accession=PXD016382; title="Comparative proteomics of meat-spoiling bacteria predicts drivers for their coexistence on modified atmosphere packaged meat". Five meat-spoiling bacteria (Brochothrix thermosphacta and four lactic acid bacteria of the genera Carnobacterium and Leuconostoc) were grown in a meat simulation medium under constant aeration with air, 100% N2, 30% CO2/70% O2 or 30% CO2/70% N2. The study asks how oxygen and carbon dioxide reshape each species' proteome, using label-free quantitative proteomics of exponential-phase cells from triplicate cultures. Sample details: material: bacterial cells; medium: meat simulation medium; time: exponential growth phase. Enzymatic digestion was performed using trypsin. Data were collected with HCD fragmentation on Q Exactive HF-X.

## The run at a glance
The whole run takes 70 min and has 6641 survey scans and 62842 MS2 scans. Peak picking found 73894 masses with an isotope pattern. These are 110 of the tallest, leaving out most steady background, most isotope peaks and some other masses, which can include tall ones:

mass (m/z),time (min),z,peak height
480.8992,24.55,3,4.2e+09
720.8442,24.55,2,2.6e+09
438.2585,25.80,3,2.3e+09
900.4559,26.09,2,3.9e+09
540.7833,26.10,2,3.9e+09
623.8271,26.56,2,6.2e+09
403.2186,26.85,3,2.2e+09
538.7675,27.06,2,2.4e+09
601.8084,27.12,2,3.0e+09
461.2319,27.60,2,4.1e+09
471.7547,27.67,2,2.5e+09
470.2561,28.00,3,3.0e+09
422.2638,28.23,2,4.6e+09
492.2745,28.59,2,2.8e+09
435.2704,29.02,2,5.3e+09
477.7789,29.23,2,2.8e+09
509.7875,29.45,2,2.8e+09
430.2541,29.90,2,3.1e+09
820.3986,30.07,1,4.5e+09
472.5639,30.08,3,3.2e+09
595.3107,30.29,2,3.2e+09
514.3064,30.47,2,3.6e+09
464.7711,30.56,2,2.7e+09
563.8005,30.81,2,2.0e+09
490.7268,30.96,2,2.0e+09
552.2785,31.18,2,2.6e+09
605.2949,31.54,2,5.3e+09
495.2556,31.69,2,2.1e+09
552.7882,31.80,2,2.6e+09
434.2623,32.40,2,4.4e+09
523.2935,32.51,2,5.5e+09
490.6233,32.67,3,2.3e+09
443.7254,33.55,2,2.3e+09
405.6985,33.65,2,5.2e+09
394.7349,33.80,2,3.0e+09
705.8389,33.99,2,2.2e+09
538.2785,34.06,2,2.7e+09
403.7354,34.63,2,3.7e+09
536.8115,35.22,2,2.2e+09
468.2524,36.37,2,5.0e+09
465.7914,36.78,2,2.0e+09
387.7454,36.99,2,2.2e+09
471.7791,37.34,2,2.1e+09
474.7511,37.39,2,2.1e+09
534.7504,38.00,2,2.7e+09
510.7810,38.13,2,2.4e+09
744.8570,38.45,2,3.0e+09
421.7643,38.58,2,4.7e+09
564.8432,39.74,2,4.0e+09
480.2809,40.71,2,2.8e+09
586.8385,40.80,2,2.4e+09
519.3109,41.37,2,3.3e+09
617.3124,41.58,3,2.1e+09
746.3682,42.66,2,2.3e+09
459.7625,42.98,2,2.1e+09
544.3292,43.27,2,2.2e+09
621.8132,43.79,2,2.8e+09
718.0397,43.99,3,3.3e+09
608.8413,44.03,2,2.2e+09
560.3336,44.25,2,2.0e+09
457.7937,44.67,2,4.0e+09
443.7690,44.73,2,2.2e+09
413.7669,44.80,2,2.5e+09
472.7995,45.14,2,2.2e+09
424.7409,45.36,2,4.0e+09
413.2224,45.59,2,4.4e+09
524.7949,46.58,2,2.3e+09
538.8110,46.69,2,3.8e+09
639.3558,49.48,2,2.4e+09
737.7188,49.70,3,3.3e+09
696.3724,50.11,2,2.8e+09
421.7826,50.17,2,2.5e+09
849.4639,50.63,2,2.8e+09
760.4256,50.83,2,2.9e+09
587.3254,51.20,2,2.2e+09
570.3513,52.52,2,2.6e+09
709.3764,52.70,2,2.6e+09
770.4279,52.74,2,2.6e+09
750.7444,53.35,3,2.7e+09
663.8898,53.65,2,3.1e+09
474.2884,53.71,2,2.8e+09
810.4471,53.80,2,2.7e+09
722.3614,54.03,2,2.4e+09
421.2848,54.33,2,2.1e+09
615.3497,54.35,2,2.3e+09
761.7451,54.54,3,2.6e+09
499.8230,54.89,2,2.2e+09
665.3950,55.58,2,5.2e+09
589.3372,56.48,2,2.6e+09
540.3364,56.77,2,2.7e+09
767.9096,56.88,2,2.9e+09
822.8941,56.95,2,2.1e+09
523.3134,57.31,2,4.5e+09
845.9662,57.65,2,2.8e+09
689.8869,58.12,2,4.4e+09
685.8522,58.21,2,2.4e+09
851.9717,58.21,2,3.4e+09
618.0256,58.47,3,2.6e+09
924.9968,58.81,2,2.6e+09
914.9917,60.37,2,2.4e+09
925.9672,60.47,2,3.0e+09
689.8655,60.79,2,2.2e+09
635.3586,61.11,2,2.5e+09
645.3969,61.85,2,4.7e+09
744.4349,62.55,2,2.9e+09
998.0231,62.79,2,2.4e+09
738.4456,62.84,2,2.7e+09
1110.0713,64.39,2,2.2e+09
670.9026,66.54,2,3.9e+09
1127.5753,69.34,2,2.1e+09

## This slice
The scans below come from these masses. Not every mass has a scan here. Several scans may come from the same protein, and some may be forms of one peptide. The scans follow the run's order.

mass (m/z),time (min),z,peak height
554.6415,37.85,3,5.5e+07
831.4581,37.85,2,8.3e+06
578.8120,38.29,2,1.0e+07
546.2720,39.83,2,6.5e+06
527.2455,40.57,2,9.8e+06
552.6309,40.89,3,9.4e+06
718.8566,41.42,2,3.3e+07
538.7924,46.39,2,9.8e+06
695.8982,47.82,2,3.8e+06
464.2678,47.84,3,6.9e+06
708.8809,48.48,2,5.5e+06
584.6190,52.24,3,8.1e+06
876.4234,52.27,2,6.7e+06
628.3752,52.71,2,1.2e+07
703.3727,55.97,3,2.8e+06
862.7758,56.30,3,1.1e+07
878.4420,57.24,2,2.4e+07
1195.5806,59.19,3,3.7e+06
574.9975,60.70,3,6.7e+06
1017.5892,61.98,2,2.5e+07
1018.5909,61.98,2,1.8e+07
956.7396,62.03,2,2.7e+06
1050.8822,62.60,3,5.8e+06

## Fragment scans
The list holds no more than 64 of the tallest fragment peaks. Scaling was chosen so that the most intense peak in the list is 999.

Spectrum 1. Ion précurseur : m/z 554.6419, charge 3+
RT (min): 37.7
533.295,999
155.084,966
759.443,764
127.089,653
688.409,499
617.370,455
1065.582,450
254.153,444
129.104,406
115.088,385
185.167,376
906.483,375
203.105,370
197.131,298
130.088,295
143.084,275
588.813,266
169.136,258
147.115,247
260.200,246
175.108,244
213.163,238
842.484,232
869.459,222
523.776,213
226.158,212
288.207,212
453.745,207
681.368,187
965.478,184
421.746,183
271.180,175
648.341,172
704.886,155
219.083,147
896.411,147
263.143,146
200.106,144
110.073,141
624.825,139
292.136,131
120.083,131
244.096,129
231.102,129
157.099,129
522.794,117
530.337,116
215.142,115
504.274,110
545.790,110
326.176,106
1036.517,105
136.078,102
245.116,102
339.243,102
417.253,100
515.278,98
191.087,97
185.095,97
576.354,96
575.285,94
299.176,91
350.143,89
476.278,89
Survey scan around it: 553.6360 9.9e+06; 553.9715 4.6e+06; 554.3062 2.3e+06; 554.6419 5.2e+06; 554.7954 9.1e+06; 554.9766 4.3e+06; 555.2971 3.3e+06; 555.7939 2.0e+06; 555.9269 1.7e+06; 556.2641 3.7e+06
Putative IDs:
1) GPVLTEPVTNHEQLK (0.99)
Source protein: D-alanine--D-alanine ligase (ddl, A0AAW9JSS1)
Peak labels: 147.115 y1 | 260.200 y2 | 869.459 y7 | 1065.582 y9 | 533.295 y9^2+ | 648.341 y11^2+ | 704.886 y12^2+ | 155.084 b2 | 254.153 b3 | 129.104 y1-18 | 130.088 y1-17 | 588.813 y10-18^2+ | 127.089 a2 | 226.158 a3 | 326.176 EPV internal | 110.073 Imm-H
Apparently also in the isolation window: TTM(ox)AASLELR (2+), giving 203.105 b2 | 288.207 y2 | 350.143 b3 | 417.253 y3 | 530.337 y4 | 617.370 y5 | 688.409 y6 | 759.443 y7 | 906.483 y8

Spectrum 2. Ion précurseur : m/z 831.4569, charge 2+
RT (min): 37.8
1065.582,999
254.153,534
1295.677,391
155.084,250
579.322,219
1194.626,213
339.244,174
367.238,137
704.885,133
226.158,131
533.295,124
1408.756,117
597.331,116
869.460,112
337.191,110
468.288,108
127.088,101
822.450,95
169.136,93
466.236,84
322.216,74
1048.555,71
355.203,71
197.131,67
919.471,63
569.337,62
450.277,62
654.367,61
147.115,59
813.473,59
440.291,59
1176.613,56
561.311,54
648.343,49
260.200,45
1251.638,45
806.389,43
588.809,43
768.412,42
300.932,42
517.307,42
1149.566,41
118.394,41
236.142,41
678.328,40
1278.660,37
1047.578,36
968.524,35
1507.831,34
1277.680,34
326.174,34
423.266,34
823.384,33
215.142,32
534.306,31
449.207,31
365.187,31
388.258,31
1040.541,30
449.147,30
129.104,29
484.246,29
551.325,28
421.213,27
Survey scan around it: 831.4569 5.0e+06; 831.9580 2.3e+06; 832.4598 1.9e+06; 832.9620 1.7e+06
The same neutral mass as scan 1, in a different charge state and at about the same time. The peaks in common include that scan's b3, y1, y2, y7, y9, y9^2+, y11^2+ and y12^2+.
Putative IDs:
1) GPVLTEPVTNHEQLK (0.99)
Source protein: D-alanine--D-alanine ligase (ddl, A0AAW9JSS1)
Peak labels: 147.115 y1 | 260.200 y2 | 388.258 y3 | 517.307 y4 | 654.367 y5 | 768.412 y6 | 869.460 y7 | 968.524 y8 | 1065.582 y9 | 533.295 y9^2+ | 1194.626 y10 | 1295.677 y11 | 648.343 y11^2+ | 1408.756 y12 | 704.885 y12^2+ | 1507.831 y13 | 155.084 b2 | 254.153 b3 | 367.238 b4 | 468.288 b5 | 597.331 b6 | 129.104 y1-18 | 1047.578 y9-18 | 1048.555 y9-17 | 1176.613 y10-18 | 588.809 y10-18^2+ | 1278.660 y11-17 | 236.142 b3-18 | 450.277 b5-18 | 579.322 b6-18 | 127.088 a2 | 226.158 a3 | 339.244 a4 | 440.291 a5 | 569.337 a6 | 822.450 parent-18^2+ | 169.136 PV-28 internal | 197.131 PV internal | 215.142 LT internal | 326.174 EPV internal | 678.328 PVTNHE internal

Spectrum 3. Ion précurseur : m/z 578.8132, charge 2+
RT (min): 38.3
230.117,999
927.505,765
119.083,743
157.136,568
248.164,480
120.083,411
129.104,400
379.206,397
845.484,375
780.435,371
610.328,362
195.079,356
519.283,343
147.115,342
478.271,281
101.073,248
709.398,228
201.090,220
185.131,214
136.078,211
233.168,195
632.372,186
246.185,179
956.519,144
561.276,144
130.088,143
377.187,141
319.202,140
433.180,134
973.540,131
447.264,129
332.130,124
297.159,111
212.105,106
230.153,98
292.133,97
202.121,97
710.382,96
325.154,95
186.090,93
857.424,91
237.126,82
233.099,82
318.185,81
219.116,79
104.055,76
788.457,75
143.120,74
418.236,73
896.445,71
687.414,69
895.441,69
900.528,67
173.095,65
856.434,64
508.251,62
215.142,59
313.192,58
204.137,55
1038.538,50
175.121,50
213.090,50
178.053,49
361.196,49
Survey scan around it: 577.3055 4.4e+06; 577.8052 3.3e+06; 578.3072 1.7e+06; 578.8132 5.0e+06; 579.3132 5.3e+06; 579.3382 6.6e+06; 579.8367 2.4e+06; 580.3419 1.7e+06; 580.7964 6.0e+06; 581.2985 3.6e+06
Putative IDs:
1) TQFAVYQATK (0.99)
Source protein: Polysaccharide deacetylase family protein (RAK27_09455, A0AAW9K3U6)
Peak labels: 147.115 y1 | 248.164 y2 | 319.202 y3 | 447.264 y4 | 610.328 y5 | 709.398 y6 | 780.435 y7 | 927.505 y8 | 230.117 b2 | 377.187 b3 | 129.104 y1-18 | 130.088 y1-17 | 230.153 y2-18 | 1038.538 y9-17 | 519.283 y9-18^2+ | 212.105 b2-18 | 213.090 b2-17 | 202.121 a2 | 173.095 AT internal | 219.116 FA internal | 292.133 YQ internal | 318.185 FAV internal | 101.073 Imm-Q | 120.083 Imm-F | 136.078 Imm-Y

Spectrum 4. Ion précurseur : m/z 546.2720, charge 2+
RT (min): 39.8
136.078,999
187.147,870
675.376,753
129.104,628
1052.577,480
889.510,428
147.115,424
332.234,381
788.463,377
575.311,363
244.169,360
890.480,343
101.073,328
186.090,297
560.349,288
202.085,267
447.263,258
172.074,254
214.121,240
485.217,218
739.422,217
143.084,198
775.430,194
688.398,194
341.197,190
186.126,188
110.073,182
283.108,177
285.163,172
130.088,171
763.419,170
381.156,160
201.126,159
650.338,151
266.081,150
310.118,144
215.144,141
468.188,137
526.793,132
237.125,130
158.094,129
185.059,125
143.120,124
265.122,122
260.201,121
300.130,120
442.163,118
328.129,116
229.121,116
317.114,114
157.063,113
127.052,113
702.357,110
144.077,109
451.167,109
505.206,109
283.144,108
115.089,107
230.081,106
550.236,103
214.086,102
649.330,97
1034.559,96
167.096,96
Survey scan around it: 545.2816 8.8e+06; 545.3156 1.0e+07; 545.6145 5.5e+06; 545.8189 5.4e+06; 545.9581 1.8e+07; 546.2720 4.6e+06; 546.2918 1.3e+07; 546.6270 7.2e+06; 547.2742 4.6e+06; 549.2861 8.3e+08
Putative IDs:
1) SNDSLADELK (0.90)
Source protein: Polysaccharide deacetylase family protein (RAK27_09455, A0AAW9K3U6)
Peak labels: 147.115 y1 | 260.201 y2 | 575.311 y5 | 688.398 y6 | 775.430 y7 | 202.085 b2 | 317.114 b3 | 129.104 y1-18 | 130.088 y1-17 | 185.059 b2-17

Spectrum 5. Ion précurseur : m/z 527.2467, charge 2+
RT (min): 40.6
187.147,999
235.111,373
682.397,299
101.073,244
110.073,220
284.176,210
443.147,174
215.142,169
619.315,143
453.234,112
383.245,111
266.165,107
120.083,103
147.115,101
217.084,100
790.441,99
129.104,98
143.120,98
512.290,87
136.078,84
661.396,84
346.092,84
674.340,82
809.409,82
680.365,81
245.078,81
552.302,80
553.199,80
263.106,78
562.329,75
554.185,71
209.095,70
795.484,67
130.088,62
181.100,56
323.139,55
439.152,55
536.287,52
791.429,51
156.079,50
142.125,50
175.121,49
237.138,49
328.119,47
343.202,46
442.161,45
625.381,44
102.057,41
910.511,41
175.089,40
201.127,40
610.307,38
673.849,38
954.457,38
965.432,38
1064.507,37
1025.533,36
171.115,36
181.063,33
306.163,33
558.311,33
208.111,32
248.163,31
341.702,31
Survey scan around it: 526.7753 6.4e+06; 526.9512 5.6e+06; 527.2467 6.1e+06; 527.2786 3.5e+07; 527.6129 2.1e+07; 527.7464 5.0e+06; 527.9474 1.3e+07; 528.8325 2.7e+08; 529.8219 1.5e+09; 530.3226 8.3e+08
Putative IDs:
1) DEEQVFMR (0.90)
Source protein: D-alanine--D-alanine ligase (ddl, A0AAW9JSS1)
Peak labels: 175.121 y1 | 306.163 y2 | 453.234 y3 | 552.302 y4 | 680.365 y5 | 809.409 y6 | 245.078 b2 | 217.084 a2 | 101.073 Imm-Q | 102.057 Imm-E | 120.083 Imm-F

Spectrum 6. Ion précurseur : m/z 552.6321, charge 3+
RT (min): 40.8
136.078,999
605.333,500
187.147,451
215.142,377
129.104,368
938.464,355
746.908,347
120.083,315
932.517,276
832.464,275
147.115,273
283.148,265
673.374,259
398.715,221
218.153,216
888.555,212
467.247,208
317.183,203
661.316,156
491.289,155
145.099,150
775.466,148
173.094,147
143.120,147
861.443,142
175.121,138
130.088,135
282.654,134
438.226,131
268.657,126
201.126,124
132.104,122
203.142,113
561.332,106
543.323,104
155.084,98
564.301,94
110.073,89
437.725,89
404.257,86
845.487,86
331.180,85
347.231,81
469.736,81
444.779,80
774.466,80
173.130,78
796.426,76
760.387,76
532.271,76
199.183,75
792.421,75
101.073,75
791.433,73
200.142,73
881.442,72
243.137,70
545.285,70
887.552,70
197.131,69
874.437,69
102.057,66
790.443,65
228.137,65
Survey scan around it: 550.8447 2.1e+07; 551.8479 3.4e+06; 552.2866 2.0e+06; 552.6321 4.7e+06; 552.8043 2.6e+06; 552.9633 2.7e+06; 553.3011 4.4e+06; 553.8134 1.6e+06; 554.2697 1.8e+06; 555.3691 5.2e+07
Putative IDs:
1) YFRPPYGGINSSVAK (0.99)
Source protein: Polysaccharide deacetylase family protein (RAK27_09455, A0AAW9K3U6)
Peak labels: 147.115 y1 | 218.153 y2 | 404.257 y4 | 491.289 y5 | 605.333 y6 | 832.464 y9 | 673.374 y13^2+ | 746.908 y14^2+ | 467.247 b3 | 564.301 b4 | 282.654 b4^2+ | 331.180 b5^2+ | 881.442 b7 | 938.464 b8 | 469.736 b8^2+ | 129.104 y1-18 | 130.088 y1-17 | 200.142 y2-18 | 201.126 y2-17 | 283.148 a2 | 228.137 IN internal | 120.083 Imm-F | 136.078 Imm-Y

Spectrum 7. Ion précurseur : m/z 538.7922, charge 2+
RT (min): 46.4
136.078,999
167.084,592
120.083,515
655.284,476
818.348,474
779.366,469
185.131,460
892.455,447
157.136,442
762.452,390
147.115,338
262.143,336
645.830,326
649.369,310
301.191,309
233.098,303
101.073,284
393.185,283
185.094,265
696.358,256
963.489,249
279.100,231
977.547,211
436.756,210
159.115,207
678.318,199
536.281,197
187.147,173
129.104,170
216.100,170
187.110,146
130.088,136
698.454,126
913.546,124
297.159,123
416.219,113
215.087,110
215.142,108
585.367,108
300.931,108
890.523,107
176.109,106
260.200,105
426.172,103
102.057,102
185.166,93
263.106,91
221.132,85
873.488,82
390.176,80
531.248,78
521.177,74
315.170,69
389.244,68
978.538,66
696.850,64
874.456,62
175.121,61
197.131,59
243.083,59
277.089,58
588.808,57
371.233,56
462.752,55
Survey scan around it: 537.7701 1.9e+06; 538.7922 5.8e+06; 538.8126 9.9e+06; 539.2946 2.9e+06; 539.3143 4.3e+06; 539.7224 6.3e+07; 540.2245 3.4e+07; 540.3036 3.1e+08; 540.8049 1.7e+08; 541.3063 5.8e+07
Putative IDs:
1) IALTFDDGPK (0.99)
Source protein: Polysaccharide deacetylase family protein (RAK27_09455, A0AAW9K3U6)
Peak labels: 147.115 y1 | 301.191 y3 | 416.219 y4 | 531.248 y5 | 678.318 y6 | 779.366 y7 | 892.455 y8 | 963.489 y9 | 185.131 b2 | 129.104 y1-18 | 130.088 y1-17 | 157.136 a2 | 120.083 Imm-F
Apparently also in the isolation window: VSQLLM(ox)ELK (2+), giving 187.110 b2 | 260.200 y2 | 315.170 b3 | 389.244 y3 | 536.281 y4 | 649.369 y5 | 762.452 y6 | 977.547 y8

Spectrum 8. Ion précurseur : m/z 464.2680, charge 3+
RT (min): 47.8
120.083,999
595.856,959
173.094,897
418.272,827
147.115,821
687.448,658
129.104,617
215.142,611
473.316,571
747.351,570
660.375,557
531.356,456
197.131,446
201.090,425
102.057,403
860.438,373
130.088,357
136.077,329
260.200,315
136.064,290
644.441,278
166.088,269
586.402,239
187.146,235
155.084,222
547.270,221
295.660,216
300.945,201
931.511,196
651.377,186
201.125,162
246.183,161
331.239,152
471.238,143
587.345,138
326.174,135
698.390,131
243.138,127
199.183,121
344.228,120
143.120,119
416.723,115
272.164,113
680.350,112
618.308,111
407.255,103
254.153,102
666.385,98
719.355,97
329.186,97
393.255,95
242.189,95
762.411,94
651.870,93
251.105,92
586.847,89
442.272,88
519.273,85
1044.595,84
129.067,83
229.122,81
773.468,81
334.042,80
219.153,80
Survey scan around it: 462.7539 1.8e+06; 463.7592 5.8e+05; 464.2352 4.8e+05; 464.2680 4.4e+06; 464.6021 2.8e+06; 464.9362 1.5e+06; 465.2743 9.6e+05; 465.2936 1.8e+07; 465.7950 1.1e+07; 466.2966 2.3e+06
Putative IDs:
1) AENRFELISAIK (0.99)
Source protein: D-alanine--D-alanine ligase (ddl, A0AAW9JSS1)
Peak labels: 147.115 y1 | 260.200 y2 | 331.239 y3 | 418.272 y4 | 531.356 y5 | 644.441 y6 | 595.856 y10^2+ | 660.375 y11^2+ | 201.090 b2 | 471.238 b4 | 618.308 b5 | 747.351 b6 | 860.438 b7 | 129.104 y1-18 | 130.088 y1-17 | 242.189 y2-18 | 201.125 y4-17^2+ | 586.847 y10-18^2+ | 587.345 y10-17^2+ | 651.377 y11-18^2+ | 651.870 y11-17^2+ | 173.094 a2 | 719.355 a6 | 215.142 EL-28 internal | 243.138 EL internal | 254.153 ISA-18 internal | 272.164 ISA internal | 547.270 ENRF internal | 102.057 Imm-E | 120.083 Imm-F

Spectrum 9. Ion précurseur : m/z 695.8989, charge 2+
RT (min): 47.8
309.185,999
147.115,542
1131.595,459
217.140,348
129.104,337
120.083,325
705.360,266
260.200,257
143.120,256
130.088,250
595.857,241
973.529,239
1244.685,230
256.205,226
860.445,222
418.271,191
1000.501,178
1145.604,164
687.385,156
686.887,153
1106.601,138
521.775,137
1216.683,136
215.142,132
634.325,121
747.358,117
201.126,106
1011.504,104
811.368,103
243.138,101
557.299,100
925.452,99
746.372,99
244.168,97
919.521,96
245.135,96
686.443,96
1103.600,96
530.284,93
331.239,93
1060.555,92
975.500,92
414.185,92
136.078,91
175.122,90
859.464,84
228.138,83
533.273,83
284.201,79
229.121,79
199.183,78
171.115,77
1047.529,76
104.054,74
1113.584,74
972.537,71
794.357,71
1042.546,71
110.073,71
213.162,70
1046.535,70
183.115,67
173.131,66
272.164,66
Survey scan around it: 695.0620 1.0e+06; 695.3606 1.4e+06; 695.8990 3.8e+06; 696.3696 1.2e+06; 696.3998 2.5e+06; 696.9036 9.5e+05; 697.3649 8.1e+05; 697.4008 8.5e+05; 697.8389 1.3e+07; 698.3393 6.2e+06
Same neutral mass as scan 8, at another charge and at about the same time. Shared peaks include scan 8's b6, b7, y1, y2, y3, y4 and y10^2+.
Putative IDs:
1) AENRFELISAIK (0.90)
Source protein: D-alanine--D-alanine ligase (ddl, A0AAW9JSS1)
Peak labels: 147.115 y1 | 260.200 y2 | 331.239 y3 | 418.271 y4 | 595.857 y10^2+ | 747.358 b6 | 860.445 b7 | 973.529 b8 | 1060.555 b9 | 1131.595 b10 | 1244.685 b11 | 129.104 y1-18 | 130.088 y1-17 | 1042.546 b9-18 | 521.775 b9-18^2+ | 1113.584 b10-18 | 557.299 b10-18^2+ | 1103.600 a10 | 1216.683 a11 | 686.887 parent-18^2+ | 687.385 parent-17^2+ | 272.164 ISA internal | 120.083 Imm-F
Apparently also in the isolation window: EHFPEATLIAGNVATGEATR (3+), giving 175.122 y1 | 414.185 b3 | 533.273 y5 | 634.325 y6 | 705.360 y7 | 925.452 b8 | 975.500 y10 | 1046.535 y11

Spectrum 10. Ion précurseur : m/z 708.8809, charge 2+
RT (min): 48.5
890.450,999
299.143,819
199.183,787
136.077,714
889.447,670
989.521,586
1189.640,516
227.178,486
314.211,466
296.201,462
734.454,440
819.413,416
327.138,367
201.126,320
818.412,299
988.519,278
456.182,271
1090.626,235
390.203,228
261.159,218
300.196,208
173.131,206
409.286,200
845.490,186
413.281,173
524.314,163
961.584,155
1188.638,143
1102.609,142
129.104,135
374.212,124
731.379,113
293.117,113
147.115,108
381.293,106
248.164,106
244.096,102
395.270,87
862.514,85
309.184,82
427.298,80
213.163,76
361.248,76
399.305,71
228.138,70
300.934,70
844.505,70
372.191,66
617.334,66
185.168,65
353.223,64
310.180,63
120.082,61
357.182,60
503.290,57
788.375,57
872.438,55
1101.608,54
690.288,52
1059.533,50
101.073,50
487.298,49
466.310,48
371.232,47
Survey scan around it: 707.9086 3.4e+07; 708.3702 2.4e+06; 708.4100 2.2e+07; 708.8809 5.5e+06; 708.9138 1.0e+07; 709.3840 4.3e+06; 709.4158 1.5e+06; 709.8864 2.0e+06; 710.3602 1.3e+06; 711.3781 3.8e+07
Putative IDs:
1) YYEVQPIYITK (0.99)
Source protein: D-alanine--D-alanine ligase (ddl, A0AAW9JSS1)
Peak labels: 147.115 y1 | 248.164 y2 | 361.248 y3 | 524.314 y4 | 734.454 y6 | 862.514 y7 | 961.584 y8 | 1090.626 y9 | 327.138 b2 | 456.182 b3 | 129.104 y1-18 | 844.505 y7-18 | 845.490 y7-17 | 299.143 a2 | 357.182 EVQ internal | 374.212 PIY internal | 487.298 PIYI internal | 101.073 Imm-Q | 136.077 Imm-Y
Apparently also in the isolation window: LLSLVASNNIEGGK (2+), giving 227.178 b2 | 261.159 y3 | 314.211 b3 | 390.203 y4 | 427.298 b4 | 503.290 y5 | 617.334 y6 | 731.379 y7 | 818.412 y8 | 889.447 y9 | 988.519 y10 | 1101.608 y11 | 1188.638 y12

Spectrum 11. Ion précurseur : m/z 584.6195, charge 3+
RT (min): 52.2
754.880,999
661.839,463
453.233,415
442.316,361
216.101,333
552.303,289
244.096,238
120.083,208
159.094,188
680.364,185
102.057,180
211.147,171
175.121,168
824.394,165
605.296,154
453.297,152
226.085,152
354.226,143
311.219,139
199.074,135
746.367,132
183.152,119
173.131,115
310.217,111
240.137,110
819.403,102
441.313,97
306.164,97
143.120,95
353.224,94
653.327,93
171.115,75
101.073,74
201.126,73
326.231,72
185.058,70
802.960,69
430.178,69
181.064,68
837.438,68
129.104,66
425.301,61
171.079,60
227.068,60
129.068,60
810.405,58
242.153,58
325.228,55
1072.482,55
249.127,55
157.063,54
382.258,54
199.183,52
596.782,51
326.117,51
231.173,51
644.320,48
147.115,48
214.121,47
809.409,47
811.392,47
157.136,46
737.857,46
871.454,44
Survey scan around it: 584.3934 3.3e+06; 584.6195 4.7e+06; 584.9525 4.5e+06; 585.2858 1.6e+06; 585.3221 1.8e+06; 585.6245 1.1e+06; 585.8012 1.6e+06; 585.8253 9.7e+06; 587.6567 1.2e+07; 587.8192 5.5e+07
Against scan 5, the neutral mass is about 698.36 Da heavier. The peaks in common include that scan's y1, y2, y3, y4, y5 and y6.
Putative IDs:
1) NEWLRDEEQVFMR (0.99)
Source protein: D-alanine--D-alanine ligase (ddl, A0AAW9JSS1)
Peak labels: 175.121 y1 | 306.164 y2 | 453.233 y3 | 552.303 y4 | 680.364 y5 | 809.409 y6 | 605.296 y9^2+ | 661.839 y10^2+ | 754.880 y11^2+ | 819.403 y12^2+ | 244.096 b2 | 430.178 b3 | 1072.482 b8 | 596.782 y9-17^2+ | 653.327 y10-17^2+ | 746.367 y11-17^2+ | 226.085 b2-18 | 227.068 b2-17 | 216.101 a2 | 101.073 Imm-Q | 102.057 Imm-E | 120.083 Imm-F | 159.094 Imm-W

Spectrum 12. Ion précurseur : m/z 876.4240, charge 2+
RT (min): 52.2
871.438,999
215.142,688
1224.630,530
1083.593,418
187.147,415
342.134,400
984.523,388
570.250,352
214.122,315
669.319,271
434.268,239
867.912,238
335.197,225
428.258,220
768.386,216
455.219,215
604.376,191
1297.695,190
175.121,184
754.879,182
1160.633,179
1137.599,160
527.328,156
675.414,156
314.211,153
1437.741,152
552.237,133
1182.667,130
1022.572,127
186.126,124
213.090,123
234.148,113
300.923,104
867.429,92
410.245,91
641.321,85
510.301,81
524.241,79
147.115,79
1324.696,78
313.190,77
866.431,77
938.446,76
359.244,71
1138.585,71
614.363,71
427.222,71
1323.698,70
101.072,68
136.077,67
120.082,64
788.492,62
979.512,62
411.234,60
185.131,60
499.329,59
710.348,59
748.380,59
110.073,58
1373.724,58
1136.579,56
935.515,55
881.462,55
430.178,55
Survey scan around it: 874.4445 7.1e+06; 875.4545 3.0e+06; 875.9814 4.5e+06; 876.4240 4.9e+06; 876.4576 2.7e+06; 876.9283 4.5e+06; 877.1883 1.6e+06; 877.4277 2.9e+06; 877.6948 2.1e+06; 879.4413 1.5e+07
Same neutral mass as scan 11, in a different charge state and at about the same time. Shared peaks include scan 11's b3, y1 and y11^2+.
Putative IDs:
1) NEWLRDEEQVFMR (0.90)
Source protein: D-alanine--D-alanine ligase (ddl, A0AAW9JSS1)
Peak labels: 175.121 y1 | 938.446 y7 | 754.879 y11^2+ | 430.178 b3 | 867.912 parent-17^2+ | 101.072 Imm-Q | 120.082 Imm-F

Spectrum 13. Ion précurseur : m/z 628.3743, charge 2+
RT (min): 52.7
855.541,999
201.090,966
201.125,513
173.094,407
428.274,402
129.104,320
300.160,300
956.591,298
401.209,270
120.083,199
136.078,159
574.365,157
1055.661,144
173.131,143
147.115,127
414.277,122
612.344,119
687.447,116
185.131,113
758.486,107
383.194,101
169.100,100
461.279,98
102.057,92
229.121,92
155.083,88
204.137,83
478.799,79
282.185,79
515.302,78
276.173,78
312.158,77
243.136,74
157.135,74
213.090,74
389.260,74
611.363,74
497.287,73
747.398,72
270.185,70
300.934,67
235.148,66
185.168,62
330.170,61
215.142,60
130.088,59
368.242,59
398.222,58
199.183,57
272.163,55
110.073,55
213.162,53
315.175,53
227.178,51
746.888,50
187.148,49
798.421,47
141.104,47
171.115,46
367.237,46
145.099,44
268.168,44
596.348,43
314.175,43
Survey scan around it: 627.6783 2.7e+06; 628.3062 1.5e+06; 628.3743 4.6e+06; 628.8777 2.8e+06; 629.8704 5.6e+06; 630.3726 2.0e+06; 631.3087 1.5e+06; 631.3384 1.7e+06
Putative IDs:
1) AEVTPAILNSLK (0.99)
Source protein: Polysaccharide deacetylase family protein (RAK27_09455, A0AAW9K3U6)
Peak labels: 147.115 y1 | 461.279 y4 | 574.365 y5 | 687.447 y6 | 758.486 y7 | 855.541 y8 | 428.274 y8^2+ | 956.591 y9 | 478.799 y9^2+ | 1055.661 y10 | 201.090 b2 | 300.160 b3 | 401.209 b4 | 129.104 y1-18 | 130.088 y1-17 | 383.194 b4-18 | 173.094 a2 | 272.163 a3 | 141.104 PA-28 internal | 157.135 AI-28 internal | 169.100 PA internal | 173.131 VT-28 internal | 185.131 AI internal | 199.183 IL-28 internal | 201.125 VT internal | 227.178 IL internal | 229.121 EV internal | 282.185 PAI internal | 312.158 EVT-18 internal | 330.170 EVT internal | 596.348 PAILNS internal | 102.057 Imm-E

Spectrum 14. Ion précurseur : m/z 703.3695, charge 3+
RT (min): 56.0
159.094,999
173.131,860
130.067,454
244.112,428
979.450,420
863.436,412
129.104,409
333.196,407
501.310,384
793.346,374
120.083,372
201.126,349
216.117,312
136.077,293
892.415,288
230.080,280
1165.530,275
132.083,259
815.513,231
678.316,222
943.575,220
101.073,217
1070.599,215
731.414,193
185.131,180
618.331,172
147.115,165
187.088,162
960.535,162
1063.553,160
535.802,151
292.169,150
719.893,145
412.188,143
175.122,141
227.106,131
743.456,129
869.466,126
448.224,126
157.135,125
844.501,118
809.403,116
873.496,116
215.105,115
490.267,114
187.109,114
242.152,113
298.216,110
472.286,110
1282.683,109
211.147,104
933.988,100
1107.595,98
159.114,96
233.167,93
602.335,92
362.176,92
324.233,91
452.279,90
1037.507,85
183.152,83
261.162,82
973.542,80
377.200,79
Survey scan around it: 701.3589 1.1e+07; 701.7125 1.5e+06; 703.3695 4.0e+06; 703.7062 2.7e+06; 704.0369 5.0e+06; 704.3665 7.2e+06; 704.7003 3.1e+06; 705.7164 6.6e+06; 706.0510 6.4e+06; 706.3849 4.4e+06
Putative IDs:
1) SLYKPIIQWSVDTEDWK (0.99)
Source protein: Polysaccharide deacetylase family protein (RAK27_09455, A0AAW9K3U6)
Peak labels: 147.115 y1 | 333.196 y2 | 448.224 y3 | 678.316 y5 | 793.346 y6 | 892.415 y7 | 979.450 y8 | 1165.530 y9 | 201.126 b2 | 815.513 b7 | 943.575 b8 | 472.286 b8^2+ | 129.104 y1-18 | 173.131 a2 | 324.233 PII internal | 101.073 Imm-Q | 136.077 Imm-Y | 159.094 Imm-W
Apparently also in the isolation window: AILFSGTIAENLR (2+), giving 175.122 y1 | 185.131 b2 | 298.216 b3 | 602.335 y5 | 873.496 y8 | 1107.595 y10

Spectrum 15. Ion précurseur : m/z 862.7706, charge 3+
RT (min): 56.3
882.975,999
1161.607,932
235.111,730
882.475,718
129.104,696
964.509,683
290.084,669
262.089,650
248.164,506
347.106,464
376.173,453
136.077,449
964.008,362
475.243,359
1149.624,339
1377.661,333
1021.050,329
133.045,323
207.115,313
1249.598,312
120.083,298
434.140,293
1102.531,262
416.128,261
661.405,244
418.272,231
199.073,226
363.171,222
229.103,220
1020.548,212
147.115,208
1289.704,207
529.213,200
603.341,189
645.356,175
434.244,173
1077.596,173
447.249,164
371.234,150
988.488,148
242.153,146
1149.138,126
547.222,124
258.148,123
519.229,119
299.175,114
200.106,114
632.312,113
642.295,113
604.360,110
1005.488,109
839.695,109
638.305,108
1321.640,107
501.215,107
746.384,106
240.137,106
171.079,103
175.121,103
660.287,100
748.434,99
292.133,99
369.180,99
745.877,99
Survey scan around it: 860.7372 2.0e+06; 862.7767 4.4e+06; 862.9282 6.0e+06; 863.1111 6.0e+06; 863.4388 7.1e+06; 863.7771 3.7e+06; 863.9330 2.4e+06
Putative IDs:
1) C(cam)EGSLLYPMFVKPANMGSSVGITK (0.90)
Source protein: D-alanine--D-alanine ligase (ddl, A0AAW9JSS1)
Peak labels: 147.115 y1 | 248.164 y2 | 418.272 y4 | 748.434 y8 | 1161.607 y12 | 1289.704 y13 | 645.356 y13^2+ | 882.475 y17^2+ | 964.008 y18^2+ | 1020.548 y19^2+ | 290.084 b2 | 347.106 b3 | 434.140 b4 | 547.222 b5 | 129.104 y1-18 | 416.128 b4-18 | 529.213 b5-18 | 642.295 b6-18 | 133.045 a1 | 262.089 a2 | 519.229 a5 | 229.103 PM internal | 240.137 GSL-18 internal | 258.148 GSL internal | 371.234 GSLL internal | 376.173 PMF internal | 475.243 PMFV internal | 603.341 PMFVK internal | 120.083 Imm-F | 136.077 Imm-Y | 882.975 y17^2+ 13C | 964.509 y18^2+ 13C | 1021.050 y19^2+ 13C

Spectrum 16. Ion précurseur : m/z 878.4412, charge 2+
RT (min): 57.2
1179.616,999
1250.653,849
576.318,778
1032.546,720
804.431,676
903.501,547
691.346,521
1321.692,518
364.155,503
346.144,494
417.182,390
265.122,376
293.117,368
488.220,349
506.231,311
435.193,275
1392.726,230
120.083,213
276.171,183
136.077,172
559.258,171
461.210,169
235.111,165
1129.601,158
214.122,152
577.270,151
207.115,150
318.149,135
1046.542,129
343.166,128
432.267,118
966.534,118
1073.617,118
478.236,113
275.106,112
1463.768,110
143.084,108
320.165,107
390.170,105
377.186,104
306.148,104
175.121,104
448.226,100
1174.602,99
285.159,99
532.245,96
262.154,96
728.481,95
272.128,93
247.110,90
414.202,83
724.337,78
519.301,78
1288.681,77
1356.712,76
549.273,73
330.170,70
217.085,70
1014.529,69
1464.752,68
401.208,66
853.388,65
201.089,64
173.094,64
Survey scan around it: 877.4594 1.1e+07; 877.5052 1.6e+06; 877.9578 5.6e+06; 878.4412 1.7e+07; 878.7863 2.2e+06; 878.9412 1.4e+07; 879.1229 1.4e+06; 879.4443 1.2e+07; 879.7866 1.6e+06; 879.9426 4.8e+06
Putative IDs:
1) EYAAAAFEVLDGSGLSR (0.99)
Source protein: D-alanine--D-alanine ligase (ddl, A0AAW9JSS1)
Peak labels: 175.121 y1 | 262.154 y2 | 432.267 y4 | 519.301 y5 | 576.318 y6 | 691.346 y7 | 804.431 y8 | 903.501 y9 | 1032.546 y10 | 1179.616 y11 | 1250.653 y12 | 1321.692 y13 | 1392.726 y14 | 1463.768 y15 | 293.117 b2 | 364.155 b3 | 435.193 b4 | 506.231 b5 | 577.270 b6 | 724.337 b7 | 853.388 b8 | 1014.529 y10-18 | 275.106 b2-18 | 346.144 b3-18 | 417.182 b4-18 | 488.220 b5-18 | 559.258 b6-18 | 265.122 a2 | 478.236 a5 | 549.273 a6 | 143.084 AA internal | 207.115 YA-28 internal | 214.122 AAA internal | 235.111 YA internal | 285.159 AAAA internal | 306.148 YAA internal | 377.186 YAAA internal | 120.083 Imm-F | 136.077 Imm-Y
Apparently also in the isolation window: SELANLYGASFGLSVTK (2+), giving 217.085 b2 | 330.170 b3 | 401.208 b4 | 966.534 y10 | 1129.601 y11

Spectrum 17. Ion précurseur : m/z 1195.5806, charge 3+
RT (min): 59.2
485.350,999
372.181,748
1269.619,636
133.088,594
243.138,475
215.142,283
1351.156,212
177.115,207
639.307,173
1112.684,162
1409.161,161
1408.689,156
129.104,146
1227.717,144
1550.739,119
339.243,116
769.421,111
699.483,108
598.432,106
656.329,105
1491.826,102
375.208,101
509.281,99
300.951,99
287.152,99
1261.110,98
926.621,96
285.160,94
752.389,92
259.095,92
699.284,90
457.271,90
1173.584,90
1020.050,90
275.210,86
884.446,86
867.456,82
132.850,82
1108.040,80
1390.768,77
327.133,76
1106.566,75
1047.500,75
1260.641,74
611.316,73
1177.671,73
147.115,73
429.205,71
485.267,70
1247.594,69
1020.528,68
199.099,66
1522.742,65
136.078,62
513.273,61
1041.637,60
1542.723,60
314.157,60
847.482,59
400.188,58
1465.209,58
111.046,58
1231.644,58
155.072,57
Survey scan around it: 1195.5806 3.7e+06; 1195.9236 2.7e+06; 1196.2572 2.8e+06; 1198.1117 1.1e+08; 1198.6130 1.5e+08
Putative IDs:
1) IEEIGNLDYPNDWADSNFTYDADNLTIPLKK (0.90)
Source protein: Polysaccharide deacetylase family protein (RAK27_09455, A0AAW9K3U6)
Peak labels: 147.115 y1 | 275.210 y2 | 485.350 y4 | 598.432 y5 | 699.483 y6 | 926.621 y8 | 1041.637 y9 | 1112.684 y10 | 1227.717 y11 | 1390.768 y12 | 1491.826 y13 | 1106.566 y19^2+ | 1269.619 y22^2+ | 1351.156 y23^2+ | 1408.689 y24^2+ | 1465.209 y25^2+ | 1550.739 y27^2+ | 243.138 b2 | 372.181 b3 | 485.267 b4 | 656.329 b6 | 769.421 b7 | 884.446 b8 | 1047.500 b9 | 129.104 y1-18 | 1260.641 y22-18^2+ | 1261.110 y22-17^2+ | 639.307 b6-17 | 752.389 b7-17 | 215.142 a2 | 457.271 a4 | 259.095 EE internal | 285.160 IGN internal | 327.133 PND internal | 339.243 PLK internal | 400.188 GNLD internal | 429.205 EEIG internal | 699.284 PNDWAD internal | 136.078 Imm-Y

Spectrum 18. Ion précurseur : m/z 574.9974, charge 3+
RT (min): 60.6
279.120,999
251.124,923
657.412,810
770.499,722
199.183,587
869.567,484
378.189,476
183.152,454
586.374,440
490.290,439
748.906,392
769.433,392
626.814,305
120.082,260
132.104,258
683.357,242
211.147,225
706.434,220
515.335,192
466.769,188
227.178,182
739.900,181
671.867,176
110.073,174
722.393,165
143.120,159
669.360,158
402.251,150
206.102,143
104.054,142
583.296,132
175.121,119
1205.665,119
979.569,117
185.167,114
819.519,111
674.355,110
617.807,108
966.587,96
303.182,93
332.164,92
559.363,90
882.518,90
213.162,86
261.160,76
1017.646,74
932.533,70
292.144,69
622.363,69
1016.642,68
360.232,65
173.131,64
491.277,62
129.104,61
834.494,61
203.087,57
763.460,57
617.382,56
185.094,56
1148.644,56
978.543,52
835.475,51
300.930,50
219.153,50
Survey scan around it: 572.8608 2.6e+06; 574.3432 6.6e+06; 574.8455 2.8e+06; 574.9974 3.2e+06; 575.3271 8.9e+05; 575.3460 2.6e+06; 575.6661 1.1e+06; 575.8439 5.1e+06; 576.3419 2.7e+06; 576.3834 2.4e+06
Putative IDs:
1) ILPGHGGILDRFDSLL (0.90)
Source protein: Phosphatidate cytidylyltransferase (RAK27_05660, A0AAW9JXB1)
Peak labels: 132.104 y1 | 978.543 y8 | 1148.644 y10 | 1205.665 y11 | 671.867 y12^2+ | 748.906 y14^2+ | 227.178 b2 | 739.900 b14^2+ | 199.183 a2 | 110.073 Imm-H | 120.082 Imm-F

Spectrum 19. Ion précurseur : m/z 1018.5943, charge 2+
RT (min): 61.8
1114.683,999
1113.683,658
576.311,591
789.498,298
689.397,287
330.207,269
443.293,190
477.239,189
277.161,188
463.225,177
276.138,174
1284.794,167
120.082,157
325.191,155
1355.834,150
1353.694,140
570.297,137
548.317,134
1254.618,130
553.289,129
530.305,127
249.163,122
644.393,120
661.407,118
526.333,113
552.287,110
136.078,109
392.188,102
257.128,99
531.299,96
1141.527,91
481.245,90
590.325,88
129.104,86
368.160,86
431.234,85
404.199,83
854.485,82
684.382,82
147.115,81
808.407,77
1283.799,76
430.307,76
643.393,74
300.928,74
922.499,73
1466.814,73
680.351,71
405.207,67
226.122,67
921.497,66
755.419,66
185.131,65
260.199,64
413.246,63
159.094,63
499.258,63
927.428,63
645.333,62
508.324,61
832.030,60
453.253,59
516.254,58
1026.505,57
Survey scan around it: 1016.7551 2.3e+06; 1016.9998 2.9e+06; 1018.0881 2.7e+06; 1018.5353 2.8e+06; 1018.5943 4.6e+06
Putative IDs:
1) YLFQQAGIPQVPYVAVLK picked at isotope +2 (0.90)
Source protein: D-alanine--D-alanine ligase (ddl, A0AAW9JSS1)
Peak labels: 147.115 y1 | 260.199 y2 | 430.307 y4 | 789.498 y7 | 1113.683 y10 | 1283.799 y12 | 277.161 b2 | 552.287 b4 | 680.351 b5 | 808.407 b7 | 921.497 b8 | 129.104 y1-18 | 249.163 a2 | 257.128 QAG internal | 325.191 PQV internal | 404.199 FQQ internal | 431.234 PYVA internal | 530.305 PYVAV internal | 643.393 PYVAVL internal | 684.382 PQVPYV internal | 120.082 Imm-F | 136.078 Imm-Y | 553.289 b4 13C | 644.393 PYVAVL internal 13C | 922.499 b8 13C | 1114.683 y10 13C | 1284.794 y12 13C

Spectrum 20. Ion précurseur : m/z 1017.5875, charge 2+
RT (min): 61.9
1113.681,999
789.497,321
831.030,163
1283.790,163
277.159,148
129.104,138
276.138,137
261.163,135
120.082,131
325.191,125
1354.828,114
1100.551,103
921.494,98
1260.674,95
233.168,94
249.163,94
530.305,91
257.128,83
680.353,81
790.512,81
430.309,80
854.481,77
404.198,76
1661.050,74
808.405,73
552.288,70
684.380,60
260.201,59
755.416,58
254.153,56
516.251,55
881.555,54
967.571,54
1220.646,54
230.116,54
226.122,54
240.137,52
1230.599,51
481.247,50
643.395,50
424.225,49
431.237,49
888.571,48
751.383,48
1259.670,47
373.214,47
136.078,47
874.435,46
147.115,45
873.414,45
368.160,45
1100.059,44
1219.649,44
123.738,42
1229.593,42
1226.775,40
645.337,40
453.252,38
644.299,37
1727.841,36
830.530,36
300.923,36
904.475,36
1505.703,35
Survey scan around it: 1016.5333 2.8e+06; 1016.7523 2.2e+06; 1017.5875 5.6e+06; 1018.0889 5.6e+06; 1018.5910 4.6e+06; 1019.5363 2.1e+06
Putative IDs:
1) YLFQQAGIPQVPYVAVLK (0.99)
Source protein: D-alanine--D-alanine ligase (ddl, A0AAW9JSS1)
Peak labels: 147.115 y1 | 260.201 y2 | 430.309 y4 | 789.497 y7 | 888.571 y8 | 1113.681 y10 | 1226.775 y11 | 1283.790 y12 | 1354.828 y13 | 277.159 b2 | 424.225 b3 | 552.288 b4 | 680.353 b5 | 751.383 b6 | 808.405 b7 | 921.494 b8 | 129.104 y1-18 | 904.475 b8-17 | 249.163 a2 | 226.122 PQ internal | 233.168 LF-28 internal | 257.128 QQ internal | 261.163 LF internal | 276.138 FQ internal | 325.191 PQV internal | 404.198 FQQ internal | 431.237 PYVA internal | 530.305 PYVAV internal | 643.395 PYVAVL internal | 684.380 PQVPYV internal | 120.082 Imm-F | 136.078 Imm-Y

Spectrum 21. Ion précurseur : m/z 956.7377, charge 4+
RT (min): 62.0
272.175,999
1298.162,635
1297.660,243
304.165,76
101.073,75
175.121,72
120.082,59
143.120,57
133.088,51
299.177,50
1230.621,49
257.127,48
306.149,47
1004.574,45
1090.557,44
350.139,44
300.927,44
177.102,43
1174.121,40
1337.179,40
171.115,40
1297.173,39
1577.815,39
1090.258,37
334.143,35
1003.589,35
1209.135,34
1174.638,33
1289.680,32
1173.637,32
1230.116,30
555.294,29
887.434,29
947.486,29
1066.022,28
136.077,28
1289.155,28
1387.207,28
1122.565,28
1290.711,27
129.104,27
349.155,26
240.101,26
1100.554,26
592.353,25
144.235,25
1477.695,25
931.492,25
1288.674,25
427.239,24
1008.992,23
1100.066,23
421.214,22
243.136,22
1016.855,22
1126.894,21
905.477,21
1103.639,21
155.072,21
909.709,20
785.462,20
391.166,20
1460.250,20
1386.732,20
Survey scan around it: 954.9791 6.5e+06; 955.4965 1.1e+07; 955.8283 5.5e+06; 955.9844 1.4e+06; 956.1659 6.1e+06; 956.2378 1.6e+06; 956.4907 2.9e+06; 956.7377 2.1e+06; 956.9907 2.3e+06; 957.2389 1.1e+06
Putative IDs:
1) GLQQQGYQFVTISELLENPAKPLHQYFGSEDER picked at isotope +2 (0.75)
2) GLQQQGYQFVTISELLEN(deam)PAKPLHQYFGSEDER picked at isotope +1 (0.10)
3) other (0.15)
Source protein: Polysaccharide deacetylase family protein (RAK27_09455, A0AAW9K3U6)
Peak labels under the best match: 175.121 y1 | 304.165 y2 | 1477.695 y12 | 887.434 y15^2+ | 1008.992 y17^2+ | 1230.116 y21^2+ | 1337.179 y23^2+ | 1386.732 y24^2+ | 1460.250 y25^2+ | 171.115 b2 | 299.177 b3 | 427.239 b4 | 555.294 b5 | 143.120 a2 | 101.073 Imm-Q | 120.082 Imm-F | 136.077 Imm-Y | 1230.621 y21^2+ 13C

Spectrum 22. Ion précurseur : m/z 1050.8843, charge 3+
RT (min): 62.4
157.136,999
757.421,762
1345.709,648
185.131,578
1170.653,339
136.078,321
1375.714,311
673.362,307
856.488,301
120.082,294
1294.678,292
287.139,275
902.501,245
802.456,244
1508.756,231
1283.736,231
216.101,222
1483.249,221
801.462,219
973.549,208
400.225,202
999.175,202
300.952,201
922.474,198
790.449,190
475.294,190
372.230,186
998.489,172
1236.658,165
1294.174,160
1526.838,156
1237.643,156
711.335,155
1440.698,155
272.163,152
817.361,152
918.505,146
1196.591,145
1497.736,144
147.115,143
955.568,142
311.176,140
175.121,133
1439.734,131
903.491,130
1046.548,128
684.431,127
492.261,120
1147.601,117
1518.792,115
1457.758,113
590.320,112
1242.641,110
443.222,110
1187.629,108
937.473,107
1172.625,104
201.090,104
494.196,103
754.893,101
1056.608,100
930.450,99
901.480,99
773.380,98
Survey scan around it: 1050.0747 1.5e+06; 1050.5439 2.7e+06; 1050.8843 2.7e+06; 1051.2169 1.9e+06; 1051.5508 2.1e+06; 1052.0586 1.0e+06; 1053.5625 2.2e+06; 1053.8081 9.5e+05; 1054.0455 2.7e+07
Putative IDs:
1) ALSGAYDGAIILMHDIYPTTQQSLDNTLK picked at isotope +1 (0.99)
Source protein: Polysaccharide deacetylase family protein (RAK27_09455, A0AAW9K3U6)
Peak labels: 147.115 y1 | 475.294 y4 | 590.320 y5 | 790.449 y7 | 918.505 y8 | 1046.548 y9 | 1147.601 y10 | 1345.709 y12 | 673.362 y12^2+ | 1508.756 y13 | 754.893 y13^2+ | 937.473 y16^2+ | 1172.625 y20^2+ | 1236.658 y22^2+ | 1294.174 y23^2+ | 1375.714 y24^2+ | 1439.734 y26^2+ | 1483.249 y27^2+ | 185.131 b2 | 272.163 b3 | 400.225 b5 | 901.480 y8-17 | 311.176 b4-18 | 157.136 a2 | 372.230 a5 | 216.101 QS internal | 136.078 Imm-Y | 1294.678 y23^2+ 13C

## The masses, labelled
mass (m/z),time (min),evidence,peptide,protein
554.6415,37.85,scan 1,GPVLTEPVTNHEQLK,ddl
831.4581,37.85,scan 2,GPVLTEPVTNHEQLK,ddl
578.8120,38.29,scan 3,TQFAVYQATK,Polysaccharide deacetylase family protein (A0AAW9K3U6)
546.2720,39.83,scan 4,SNDSLADELK,Polysaccharide deacetylase family protein (A0AAW9K3U6)
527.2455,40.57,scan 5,DEEQVFMR,ddl
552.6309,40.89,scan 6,YFRPPYGGINSSVAK,Polysaccharide deacetylase family protein (A0AAW9K3U6)
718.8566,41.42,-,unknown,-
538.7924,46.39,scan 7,IALTFDDGPK,Polysaccharide deacetylase family protein (A0AAW9K3U6)
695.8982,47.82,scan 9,AENRFELISAIK,ddl
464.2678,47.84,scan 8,AENRFELISAIK,ddl
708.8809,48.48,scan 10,YYEVQPIYITK,ddl
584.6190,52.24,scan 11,NEWLRDEEQVFMR,ddl
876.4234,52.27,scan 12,NEWLRDEEQVFMR,ddl
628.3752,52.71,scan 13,AEVTPAILNSLK,Polysaccharide deacetylase family protein (A0AAW9K3U6)
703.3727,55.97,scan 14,SLYKPIIQWSVDTEDWK,Polysaccharide deacetylase family protein (A0AAW9K3U6)
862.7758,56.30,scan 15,C(cam)EGSLLYPMFVKPANMGSSVGITK,ddl
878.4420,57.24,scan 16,EYAAAAFEVLDGSGLSR,ddl
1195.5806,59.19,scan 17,IEEIGNLDYPNDWADSNFTYDADNLTIPLKK,Polysaccharide deacetylase family protein (A0AAW9K3U6)
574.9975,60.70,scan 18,ILPGHGGILDRFDSLL,Phosphatidate cytidylyltransferase (A0AAW9JXB1)
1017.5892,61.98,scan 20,YLFQQAGIPQVPYVAVLK,ddl
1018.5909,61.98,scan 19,YLFQQAGIPQVPYVAVLK picked at isotope +2,ddl
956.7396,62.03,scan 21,GLQQQGYQFVTISELLENPAKPLHQYFGSEDER picked at isotope +2 (uncertain),Polysaccharide deacetylase family protein (A0AAW9K3U6)
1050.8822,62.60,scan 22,ALSGAYDGAIILMHDIYPTTQQSLDNTLK picked at isotope +1,Polysaccharide deacetylase family protein (A0AAW9K3U6)

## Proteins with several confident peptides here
- Scans 1, 2, 5, 8, 9, 10, 11, 12, 15, 16, 19 and 20: 8 peptides of D-alanine--D-alanine ligase (ddl, A0AAW9JSS1). These scans cover residues 32-42, 49-63, 137-203 and 277-293 of its 359 residues.
- Scans 3, 4, 6, 7, 13, 14, 17, 21 and 22: 9 peptides of Polysaccharide deacetylase family protein (RAK27_09455, A0AAW9K3U6). These scans cover residues 170-179, 197-227, 271-292, 349-358, 363-394 and 405-466 of its 468 residues.